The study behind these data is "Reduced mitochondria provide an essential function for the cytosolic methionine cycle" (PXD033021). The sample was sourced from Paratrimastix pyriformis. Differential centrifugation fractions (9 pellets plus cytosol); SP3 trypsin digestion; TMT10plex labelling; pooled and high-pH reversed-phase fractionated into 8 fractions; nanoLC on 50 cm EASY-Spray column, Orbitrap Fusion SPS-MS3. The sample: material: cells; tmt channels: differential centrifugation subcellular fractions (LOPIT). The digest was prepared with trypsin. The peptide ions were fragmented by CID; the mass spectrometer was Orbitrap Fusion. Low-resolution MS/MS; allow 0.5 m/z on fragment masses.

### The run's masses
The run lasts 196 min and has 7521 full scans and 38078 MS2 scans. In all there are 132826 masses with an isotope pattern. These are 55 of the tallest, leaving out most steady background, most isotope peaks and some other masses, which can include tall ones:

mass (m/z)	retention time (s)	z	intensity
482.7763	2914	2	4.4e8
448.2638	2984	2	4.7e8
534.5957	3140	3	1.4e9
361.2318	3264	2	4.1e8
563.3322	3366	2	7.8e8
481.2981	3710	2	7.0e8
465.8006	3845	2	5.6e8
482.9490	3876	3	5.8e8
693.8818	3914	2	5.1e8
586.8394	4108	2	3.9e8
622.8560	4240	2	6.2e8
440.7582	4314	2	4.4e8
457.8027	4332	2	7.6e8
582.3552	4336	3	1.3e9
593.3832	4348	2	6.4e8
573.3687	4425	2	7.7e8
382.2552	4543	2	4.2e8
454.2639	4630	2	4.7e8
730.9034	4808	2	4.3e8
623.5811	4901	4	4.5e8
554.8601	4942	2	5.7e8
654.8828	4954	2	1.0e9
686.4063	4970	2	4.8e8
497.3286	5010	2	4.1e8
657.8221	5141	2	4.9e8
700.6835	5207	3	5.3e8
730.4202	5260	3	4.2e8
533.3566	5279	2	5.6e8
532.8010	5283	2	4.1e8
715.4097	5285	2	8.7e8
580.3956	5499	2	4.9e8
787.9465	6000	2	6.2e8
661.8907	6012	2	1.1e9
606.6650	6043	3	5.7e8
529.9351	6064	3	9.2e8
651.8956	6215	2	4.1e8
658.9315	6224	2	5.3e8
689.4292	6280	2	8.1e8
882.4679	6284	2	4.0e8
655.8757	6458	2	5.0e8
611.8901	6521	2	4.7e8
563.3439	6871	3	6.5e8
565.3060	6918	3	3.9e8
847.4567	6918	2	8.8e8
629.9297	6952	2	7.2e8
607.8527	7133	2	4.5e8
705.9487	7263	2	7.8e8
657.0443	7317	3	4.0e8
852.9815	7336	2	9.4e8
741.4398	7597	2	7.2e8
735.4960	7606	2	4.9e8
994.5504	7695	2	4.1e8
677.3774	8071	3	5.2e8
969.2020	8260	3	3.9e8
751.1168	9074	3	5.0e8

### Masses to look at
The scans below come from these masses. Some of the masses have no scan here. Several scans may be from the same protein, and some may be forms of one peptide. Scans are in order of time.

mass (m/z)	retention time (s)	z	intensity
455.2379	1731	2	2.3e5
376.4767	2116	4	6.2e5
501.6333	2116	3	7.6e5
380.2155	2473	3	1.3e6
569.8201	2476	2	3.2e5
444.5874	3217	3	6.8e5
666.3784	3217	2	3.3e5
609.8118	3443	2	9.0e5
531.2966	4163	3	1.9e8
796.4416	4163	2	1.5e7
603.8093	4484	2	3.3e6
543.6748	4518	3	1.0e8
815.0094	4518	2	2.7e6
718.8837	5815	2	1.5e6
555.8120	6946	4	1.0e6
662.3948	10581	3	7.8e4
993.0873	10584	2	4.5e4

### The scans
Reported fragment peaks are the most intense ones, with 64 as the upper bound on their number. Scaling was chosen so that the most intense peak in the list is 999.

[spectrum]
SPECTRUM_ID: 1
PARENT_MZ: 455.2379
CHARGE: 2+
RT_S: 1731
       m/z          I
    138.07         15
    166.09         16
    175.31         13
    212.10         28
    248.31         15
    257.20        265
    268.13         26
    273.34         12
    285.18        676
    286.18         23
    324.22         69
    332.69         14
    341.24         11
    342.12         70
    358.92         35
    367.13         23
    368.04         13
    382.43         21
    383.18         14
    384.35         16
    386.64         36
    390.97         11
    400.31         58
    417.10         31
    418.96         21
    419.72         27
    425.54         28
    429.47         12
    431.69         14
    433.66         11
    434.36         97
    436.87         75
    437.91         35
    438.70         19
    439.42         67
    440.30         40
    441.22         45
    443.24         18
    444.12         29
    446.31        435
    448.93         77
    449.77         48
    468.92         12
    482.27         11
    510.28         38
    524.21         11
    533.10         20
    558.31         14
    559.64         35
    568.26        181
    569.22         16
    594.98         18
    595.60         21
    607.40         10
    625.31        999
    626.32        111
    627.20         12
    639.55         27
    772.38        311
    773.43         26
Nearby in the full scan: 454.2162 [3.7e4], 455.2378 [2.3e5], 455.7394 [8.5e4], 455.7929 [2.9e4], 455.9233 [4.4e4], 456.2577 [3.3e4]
Fragment ions: 625.31 y7+, 285.18 b2+, 446.31 prec-H2O++, 772.38 y8+, 257.20 a2+, 568.26 y6+, 626.32 y7+ 13C, 342.12 b3+, 324.22 b3-H2O+, 400.31 y4+, 510.28 b5+, 773.43 y8+ 13C, 569.22 y6+ 13C
Top candidate: HFGPAPGAR
Conf.: firm, 99%

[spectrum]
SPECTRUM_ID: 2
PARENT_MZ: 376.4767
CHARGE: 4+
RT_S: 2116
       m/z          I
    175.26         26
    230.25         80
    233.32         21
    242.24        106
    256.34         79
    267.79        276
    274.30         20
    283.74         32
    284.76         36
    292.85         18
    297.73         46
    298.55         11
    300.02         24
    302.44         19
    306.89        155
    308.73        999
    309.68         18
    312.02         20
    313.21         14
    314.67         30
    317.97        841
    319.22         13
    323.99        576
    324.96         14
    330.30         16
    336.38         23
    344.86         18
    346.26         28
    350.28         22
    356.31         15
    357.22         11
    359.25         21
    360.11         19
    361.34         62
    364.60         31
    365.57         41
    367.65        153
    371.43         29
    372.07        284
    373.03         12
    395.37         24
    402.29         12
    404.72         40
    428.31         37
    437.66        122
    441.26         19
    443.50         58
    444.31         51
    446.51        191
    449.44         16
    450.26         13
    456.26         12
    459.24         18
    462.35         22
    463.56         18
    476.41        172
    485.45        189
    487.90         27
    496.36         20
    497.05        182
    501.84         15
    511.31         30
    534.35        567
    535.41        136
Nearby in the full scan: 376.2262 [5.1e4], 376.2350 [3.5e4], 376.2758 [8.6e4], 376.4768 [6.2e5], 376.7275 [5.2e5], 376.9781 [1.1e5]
Fragment ions: 323.99 b5+++, 534.35 y4+, 372.07 prec-H2O++++, 267.79 y4++, 446.51 y5++, 485.45 b5++, 497.05 y6++, 476.41 b5-H2O++, 306.89 b4++, 535.41 y4+ 13C, 511.31 b3+, 346.26 a2+, 175.26 y1+, 274.30 y2+
Top candidate: (+229.16)-GSHTK(+229.16)PYVR
Conf.: good, 90%

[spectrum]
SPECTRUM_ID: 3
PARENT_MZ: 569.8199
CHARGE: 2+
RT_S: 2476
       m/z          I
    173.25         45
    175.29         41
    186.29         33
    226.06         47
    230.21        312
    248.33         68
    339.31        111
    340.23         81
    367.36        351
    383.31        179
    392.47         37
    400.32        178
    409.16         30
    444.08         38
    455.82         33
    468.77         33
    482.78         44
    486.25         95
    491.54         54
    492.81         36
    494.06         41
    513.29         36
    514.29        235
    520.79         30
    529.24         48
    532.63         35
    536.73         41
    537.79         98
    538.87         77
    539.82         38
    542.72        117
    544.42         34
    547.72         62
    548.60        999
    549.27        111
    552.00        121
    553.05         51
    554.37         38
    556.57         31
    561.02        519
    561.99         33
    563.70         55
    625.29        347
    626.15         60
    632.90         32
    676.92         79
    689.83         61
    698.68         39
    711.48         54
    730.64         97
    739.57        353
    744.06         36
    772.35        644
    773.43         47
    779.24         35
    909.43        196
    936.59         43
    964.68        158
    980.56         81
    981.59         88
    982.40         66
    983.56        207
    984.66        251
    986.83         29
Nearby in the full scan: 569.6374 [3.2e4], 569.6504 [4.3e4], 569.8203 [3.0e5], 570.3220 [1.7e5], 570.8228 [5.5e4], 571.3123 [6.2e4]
Compared with scan 1, this peptide measures about 229.16 Da heavier. Shared peaks include scan 1's y4+, y7+ and y8+. Moved by the same mass: scan 1's b2+ to 514.29, b5+ to 739.57.
Fragment ions: 772.35 y8+, 561.02 prec-H2O++, 739.57 b5+, 367.36 b1+, 625.29 y7+, 514.29 b2+, 383.31 y4-NH3+, 400.32 y4+, 964.68 b8+, 339.31 a1+, 486.25 a2+, 626.15 y7+ 13C, 711.48 a5+, 773.43 y8+ 13C, 936.59 a8+, 175.29 y1+
Top candidate: (+229.16)-HFGPAPGAR
Conf.: good, 90%

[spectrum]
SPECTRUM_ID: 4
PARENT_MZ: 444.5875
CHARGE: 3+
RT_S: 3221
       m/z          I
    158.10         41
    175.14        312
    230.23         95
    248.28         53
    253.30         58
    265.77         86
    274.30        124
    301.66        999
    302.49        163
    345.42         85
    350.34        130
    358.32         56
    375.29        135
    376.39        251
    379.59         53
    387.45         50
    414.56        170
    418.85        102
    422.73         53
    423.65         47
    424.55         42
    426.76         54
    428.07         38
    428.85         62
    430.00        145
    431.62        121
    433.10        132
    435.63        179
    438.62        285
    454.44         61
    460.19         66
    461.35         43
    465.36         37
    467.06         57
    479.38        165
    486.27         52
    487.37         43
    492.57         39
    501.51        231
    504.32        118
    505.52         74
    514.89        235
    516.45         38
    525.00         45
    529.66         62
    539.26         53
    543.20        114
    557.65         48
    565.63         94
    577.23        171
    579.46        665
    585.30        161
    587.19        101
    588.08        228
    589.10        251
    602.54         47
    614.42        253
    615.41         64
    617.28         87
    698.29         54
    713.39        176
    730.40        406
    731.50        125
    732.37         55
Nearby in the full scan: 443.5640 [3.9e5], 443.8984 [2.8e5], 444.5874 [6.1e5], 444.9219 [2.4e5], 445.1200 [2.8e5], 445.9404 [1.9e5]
Fragment ions: 301.66 b3++, 579.46 b8++, 730.40 y6+, 175.14 y1+, 438.62 prec-H2O+++, 514.89 b7++, 479.38 b6++, 585.30 b3-NH3+, 375.29 y3+, 731.50 y6+ 13C, 504.32 y4+, 617.28 y5+, 602.54 b3+, 158.10 y1-NH3+
Top candidate: (+229.16)-RTDILEAER
Conf.: firm, 99%

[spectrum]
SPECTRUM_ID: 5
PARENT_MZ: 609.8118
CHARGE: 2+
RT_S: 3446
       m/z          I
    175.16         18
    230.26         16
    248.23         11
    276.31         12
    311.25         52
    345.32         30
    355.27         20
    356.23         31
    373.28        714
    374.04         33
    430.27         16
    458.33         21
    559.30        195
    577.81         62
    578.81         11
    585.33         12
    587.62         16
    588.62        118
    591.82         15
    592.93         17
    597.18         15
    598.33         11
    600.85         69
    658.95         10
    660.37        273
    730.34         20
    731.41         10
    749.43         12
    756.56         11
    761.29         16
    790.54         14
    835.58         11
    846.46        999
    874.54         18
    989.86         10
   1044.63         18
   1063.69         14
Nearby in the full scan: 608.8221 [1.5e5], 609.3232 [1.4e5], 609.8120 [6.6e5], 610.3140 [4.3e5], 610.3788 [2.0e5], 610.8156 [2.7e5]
Fragment ions: 846.46 b6+, 373.28 y3+, 660.37 b4+, 559.30 y5+, 600.85 prec-H2O++, 356.23 y3-NH3+, 345.32 b1+, 458.33 b2+, 355.27 y3-H2O+, 175.16 y1+
Top candidate: (+229.16)-DISDADPTR
Conf.: firm, 99%

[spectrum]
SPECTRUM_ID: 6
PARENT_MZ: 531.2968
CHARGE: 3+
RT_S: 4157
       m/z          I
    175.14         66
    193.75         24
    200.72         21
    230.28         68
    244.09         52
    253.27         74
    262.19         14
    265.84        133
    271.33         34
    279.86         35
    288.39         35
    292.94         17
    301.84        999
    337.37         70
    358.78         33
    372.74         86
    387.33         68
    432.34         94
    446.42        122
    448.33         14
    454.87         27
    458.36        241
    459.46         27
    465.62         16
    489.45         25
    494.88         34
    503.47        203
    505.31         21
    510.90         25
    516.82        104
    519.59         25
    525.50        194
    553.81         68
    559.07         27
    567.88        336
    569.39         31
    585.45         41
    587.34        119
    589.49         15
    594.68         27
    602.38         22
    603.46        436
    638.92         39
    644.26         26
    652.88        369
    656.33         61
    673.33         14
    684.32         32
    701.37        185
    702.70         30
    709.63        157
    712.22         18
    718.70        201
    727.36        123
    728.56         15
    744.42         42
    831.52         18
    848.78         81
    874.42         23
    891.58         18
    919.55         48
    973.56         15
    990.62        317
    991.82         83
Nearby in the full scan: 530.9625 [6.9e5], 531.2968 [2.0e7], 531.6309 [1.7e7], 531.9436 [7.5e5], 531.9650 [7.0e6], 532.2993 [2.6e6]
Fragment ions: 301.84 b3++, 603.46 b9++, 652.88 b10++, 567.88 b8++, 990.62 y9+, 458.36 y4+, 503.47 b7++, 525.50 prec-H2O+++, 701.37 y6+, 709.63 b11++, 727.36 b5-NH3+, 446.42 b6++, 587.34 y5+, 372.74 b5++, 337.37 b4++, 387.33 y3+, 175.14 y1+, 919.55 y8+, 744.42 b5+, 585.45 b3-NH3+, 288.39 y2+, 569.39 y5-H2O+, 193.75 b1++, 602.38 b3+, 891.58 b6+
Top candidate: (+229.16)-RTDAAFNEAVLR
Conf.: firm, 99%

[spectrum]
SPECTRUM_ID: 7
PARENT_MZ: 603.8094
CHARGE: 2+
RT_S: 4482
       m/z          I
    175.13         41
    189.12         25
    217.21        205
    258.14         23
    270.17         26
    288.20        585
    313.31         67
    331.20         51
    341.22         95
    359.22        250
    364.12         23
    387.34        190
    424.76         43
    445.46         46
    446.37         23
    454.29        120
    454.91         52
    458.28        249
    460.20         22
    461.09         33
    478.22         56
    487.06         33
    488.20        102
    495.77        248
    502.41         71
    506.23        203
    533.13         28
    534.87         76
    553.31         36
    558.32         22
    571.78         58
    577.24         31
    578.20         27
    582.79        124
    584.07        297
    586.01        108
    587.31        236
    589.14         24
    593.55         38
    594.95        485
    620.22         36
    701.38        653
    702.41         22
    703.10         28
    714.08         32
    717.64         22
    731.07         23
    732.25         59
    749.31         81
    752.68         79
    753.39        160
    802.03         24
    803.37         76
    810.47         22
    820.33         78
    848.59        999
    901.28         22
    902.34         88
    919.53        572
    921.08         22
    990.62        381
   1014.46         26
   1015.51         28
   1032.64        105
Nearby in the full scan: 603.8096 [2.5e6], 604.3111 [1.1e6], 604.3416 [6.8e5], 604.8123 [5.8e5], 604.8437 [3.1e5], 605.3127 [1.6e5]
Relative to scan 6, the neutral mass is about 385.26 Da lighter. The peaks in common include scan 6's y1+, y3+, y4+, y5+, y6+, y8+ and y9+. Moved by the same mass: that scan's b3+ to 217.21 (b2+ here), b5+ to 359.22 (b4+ here), b6+ to 506.23 (b5+ here).
Fragment ions: 848.59 y7+, 701.38 y6+, 288.20 b3+ or y2+, 919.53 y8+, 594.95 prec-H2O++, 990.62 y9+, 359.22 b4+, 458.28 y4+, 495.77 y9++, 587.31 y5+, 217.21 b2+, 506.23 b5+, 387.34 y3+, 1032.64 b10+, 488.20 b5-H2O+, 341.22 b4-H2O+, 902.34 b9-NH3+, 749.31 b7+, 820.33 b8+, 803.37 b8-NH3+, 732.25 b7-NH3+, 331.20 a4+, 175.13 y1+, 620.22 b6+, 1015.51 b10-NH3+, 1014.46 b10-H2O+, 189.12 a2+, 702.41 y6+ 13C
Top candidate: TDAAFNEAVLR
Conf.: firm, 99%

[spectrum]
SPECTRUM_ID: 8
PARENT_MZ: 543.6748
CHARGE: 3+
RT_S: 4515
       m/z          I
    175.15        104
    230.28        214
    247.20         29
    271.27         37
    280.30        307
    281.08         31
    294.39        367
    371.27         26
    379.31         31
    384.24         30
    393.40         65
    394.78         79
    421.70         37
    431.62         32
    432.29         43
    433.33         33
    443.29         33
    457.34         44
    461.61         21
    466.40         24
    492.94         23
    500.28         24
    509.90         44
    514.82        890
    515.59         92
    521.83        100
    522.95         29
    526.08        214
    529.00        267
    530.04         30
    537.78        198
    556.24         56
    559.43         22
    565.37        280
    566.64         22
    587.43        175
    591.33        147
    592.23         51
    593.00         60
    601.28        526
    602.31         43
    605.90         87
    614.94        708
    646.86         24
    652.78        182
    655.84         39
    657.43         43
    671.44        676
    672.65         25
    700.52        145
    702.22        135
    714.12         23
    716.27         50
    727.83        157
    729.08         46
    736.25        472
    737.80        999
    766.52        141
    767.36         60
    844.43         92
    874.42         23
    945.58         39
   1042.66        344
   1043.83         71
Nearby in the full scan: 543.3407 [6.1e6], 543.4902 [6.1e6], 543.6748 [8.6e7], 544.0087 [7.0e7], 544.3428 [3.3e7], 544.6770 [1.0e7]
Fragment ions: 514.82 b6++, 614.94 b8++, 671.44 b9++, 601.28 y5+, 294.39 b1++, 1042.66 y10+, 565.37 b7++, 537.78 prec-H2O+++, 587.43 b1+, 727.83 b10++, 175.15 y1+, 521.83 y10++, 844.43 y8+, 605.90 b8-H2O++, 1043.83 y10+ 13C, 393.40 b3++, 457.34 b5++, 602.31 y5+ 13C, 945.58 y9+, 271.27 y2-NH3+, 500.28 y4+, 559.43 a1+
Top candidate: (+229.16)-K(+229.16)PTGADTVLLR
Conf.: firm, 99%

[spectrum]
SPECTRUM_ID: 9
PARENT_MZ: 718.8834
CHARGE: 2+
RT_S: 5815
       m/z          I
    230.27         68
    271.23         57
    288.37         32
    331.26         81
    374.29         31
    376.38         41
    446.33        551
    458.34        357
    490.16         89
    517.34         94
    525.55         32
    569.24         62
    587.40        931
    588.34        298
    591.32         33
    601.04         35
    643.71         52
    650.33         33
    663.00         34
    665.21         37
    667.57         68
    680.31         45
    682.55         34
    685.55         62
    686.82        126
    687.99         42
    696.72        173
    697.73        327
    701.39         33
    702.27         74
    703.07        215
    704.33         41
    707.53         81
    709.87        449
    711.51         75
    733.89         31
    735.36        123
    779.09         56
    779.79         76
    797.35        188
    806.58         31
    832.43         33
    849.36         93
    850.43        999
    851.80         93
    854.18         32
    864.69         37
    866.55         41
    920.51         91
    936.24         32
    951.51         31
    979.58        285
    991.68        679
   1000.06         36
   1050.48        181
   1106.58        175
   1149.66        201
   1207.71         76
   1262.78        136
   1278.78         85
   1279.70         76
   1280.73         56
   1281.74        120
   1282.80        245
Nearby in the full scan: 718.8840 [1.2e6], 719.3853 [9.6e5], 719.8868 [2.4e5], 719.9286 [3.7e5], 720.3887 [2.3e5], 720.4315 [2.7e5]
Compared with scan 7, the neutral mass is about 230.15 Da heavier. The peaks in common include that scan's y4+ and y5+. Moved by the same mass: that scan's b6+ to 850.43, b7+ to 979.58, b8+ to 1050.48, b10+ to 1262.78.
Fragment ions: 850.43 b6+, 587.40 y5+, 991.68 y9+, 446.33 b2+, 709.87 prec-H2O++, 458.34 y4+, 979.58 b7+, 1149.66 b9+, 1050.48 b8+, 1106.58 y10+, 1262.78 b10+, 735.36 b5+, 517.34 b3+, 849.36 y7+, 920.51 y8+, 331.26 b1+, 702.27 y6+, 569.24 y5-H2O+, 271.23 y2-NH3+, 288.37 y2+, 951.51 a7+
Top candidate: (+229.16)-TDAAFN(+0.98)EAVLR
Conf.: firm, 99%

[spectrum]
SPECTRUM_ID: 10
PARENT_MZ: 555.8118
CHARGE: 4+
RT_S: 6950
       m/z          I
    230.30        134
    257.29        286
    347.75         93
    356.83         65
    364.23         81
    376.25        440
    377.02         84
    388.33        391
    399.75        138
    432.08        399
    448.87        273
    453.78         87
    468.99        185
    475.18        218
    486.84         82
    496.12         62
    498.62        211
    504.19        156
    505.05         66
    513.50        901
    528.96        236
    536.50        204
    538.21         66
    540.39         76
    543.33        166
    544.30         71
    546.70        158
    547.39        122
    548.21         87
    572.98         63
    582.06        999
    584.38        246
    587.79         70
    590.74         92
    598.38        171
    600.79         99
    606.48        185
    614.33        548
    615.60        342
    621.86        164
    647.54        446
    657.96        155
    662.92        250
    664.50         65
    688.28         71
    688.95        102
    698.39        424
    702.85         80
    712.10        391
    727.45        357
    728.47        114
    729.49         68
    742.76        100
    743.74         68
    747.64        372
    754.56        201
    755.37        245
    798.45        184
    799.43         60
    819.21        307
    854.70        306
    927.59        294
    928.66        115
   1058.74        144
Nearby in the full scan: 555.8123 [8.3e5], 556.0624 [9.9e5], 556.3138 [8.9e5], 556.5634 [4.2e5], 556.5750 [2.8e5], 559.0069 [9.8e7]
Fragment ions: 582.06 y8++, 513.50 y2+ or y7++, 614.33 b4+, 647.54 y9++, 376.25 y1+, 698.39 b11++, 432.08 y9+++, 388.33 y8+++, 712.10 y10++, 747.64 y11++, 727.45 b5+, 819.21 b13++, 854.70 b14++, 927.59 b7+, 257.29 y2++, 448.87 y6++, 662.92 b10++, 584.38 y3+, 755.37 b12++, 475.18 y10+++, 498.62 y11+++, 536.50 y12+++, 798.45 b6+, 598.38 b9++, 543.33 b3+, 928.66 b7+ 13C, 728.47 b5+ 13C, 702.85 y10-H2O++, 544.30 b3+ 13C, 356.83 y4++, 572.98 y8-H2O++, 799.43 b6+ 13C
Top candidate: (+229.16)-LEAALAEMHEAIQAHK(+229.16)
Conf.: firm, 99%

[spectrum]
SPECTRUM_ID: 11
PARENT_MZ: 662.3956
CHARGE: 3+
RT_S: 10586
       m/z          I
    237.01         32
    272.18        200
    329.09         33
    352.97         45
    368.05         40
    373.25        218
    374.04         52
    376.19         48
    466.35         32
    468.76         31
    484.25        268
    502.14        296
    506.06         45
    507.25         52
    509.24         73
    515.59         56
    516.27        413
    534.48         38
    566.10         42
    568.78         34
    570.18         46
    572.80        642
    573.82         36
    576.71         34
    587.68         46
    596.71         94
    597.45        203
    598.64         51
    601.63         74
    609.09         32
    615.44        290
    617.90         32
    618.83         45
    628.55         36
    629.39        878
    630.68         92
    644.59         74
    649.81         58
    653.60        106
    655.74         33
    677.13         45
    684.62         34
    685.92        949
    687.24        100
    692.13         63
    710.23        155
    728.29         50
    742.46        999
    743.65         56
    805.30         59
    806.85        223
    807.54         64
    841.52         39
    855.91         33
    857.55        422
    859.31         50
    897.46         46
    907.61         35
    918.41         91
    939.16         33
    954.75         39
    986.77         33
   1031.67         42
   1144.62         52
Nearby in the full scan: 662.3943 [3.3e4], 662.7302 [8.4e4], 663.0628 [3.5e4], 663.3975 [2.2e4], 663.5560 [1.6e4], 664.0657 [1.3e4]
Fragment ions: 742.46 b12++, 685.92 b11++, 629.39 b10++, 572.80 b9++, 857.55 b14++, 516.27 b8++, 502.14 y4+, 615.44 y5+, 484.25 y4-H2O+, 806.85 b13++, 373.25 y3+, 597.45 y5-H2O+, 272.18 y2+, 918.41 b7+, 805.30 b6+, 1144.62 b9+, 598.64 y5-H2O+ 13C, 728.29 y6+, 1031.67 b8+, 954.75 y8+, 841.52 y7+, 534.48 y9++
Top candidate: (+229.16)-TGVC(+57.02)SALLLLLLETPR
Conf.: firm, 99%

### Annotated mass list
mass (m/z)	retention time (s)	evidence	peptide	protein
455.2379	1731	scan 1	HFGPAPGAR	60S ribosomal protein L18-2 (A0ABQ8UIS3)
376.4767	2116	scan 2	(+229.16)-GSHTK(+229.16)PYVR	60S ribosomal protein L18-2 (A0ABQ8UIS3)
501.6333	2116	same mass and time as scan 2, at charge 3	(+229.16)-GSHTK(+229.16)PYVR	60S ribosomal protein L18-2 (A0ABQ8UIS3)
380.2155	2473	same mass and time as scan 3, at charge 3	(+229.16)-HFGPAPGAR	60S ribosomal protein L18-2 (A0ABQ8UIS3)
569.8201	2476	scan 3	(+229.16)-HFGPAPGAR	60S ribosomal protein L18-2 (A0ABQ8UIS3)
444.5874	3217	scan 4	(+229.16)-RTDILEAER	Cilia- and flagella-associated protein 44 (A0ABQ8UVC0)
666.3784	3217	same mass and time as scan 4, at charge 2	(+229.16)-RTDILEAER	Cilia- and flagella-associated protein 44 (A0ABQ8UVC0)
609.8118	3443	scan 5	(+229.16)-DISDADPTR	Cilia- and flagella-associated protein 44 (A0ABQ8UVC0)
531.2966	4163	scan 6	(+229.16)-RTDAAFNEAVLR	60S ribosomal protein L18-2 (A0ABQ8UIS3)
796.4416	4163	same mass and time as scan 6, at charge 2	(+229.16)-RTDAAFNEAVLR	60S ribosomal protein L18-2 (A0ABQ8UIS3)
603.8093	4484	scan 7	TDAAFNEAVLR	60S ribosomal protein L18-2 (A0ABQ8UIS3)
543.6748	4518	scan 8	(+229.16)-K(+229.16)PTGADTVLLR	60S ribosomal protein L18-2 (A0ABQ8UIS3)
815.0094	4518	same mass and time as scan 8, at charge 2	(+229.16)-K(+229.16)PTGADTVLLR	60S ribosomal protein L18-2 (A0ABQ8UIS3)
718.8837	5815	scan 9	(+229.16)-TDAAFN(+0.98)EAVLR	60S ribosomal protein L18-2 (A0ABQ8UIS3)
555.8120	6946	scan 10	(+229.16)-LEAALAEMHEAIQAHK(+229.16)	Cilia- and flagella-associated protein 44 (A0ABQ8UVC0)
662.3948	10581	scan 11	(+229.16)-TGVC(+57.02)SALLLLLLETPR	Cilia- and flagella-associated protein 44 (A0ABQ8UVC0)
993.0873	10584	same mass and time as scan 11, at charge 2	(+229.16)-TGVC(+57.02)SALLLLLLETPR	Cilia- and flagella-associated protein 44 (A0ABQ8UVC0)

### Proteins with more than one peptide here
- Scans 1, 2, 3, 6, 7, 8 and 9: 5 peptides of 60S ribosomal protein L18-2 (PAPYR_6502, A0ABQ8UIS3). These scans cover residues 116-127, 206-216 and 227-244 of its 304 residues.
- Scans 4, 5, 10 and 11: 4 peptides of Cilia- and flagella-associated protein 44 (PAPYR_294, A0ABQ8UVC0). These scans cover residues 404-412, 798-813, 2019-2034 and 2876-2884 of its 3210 residues.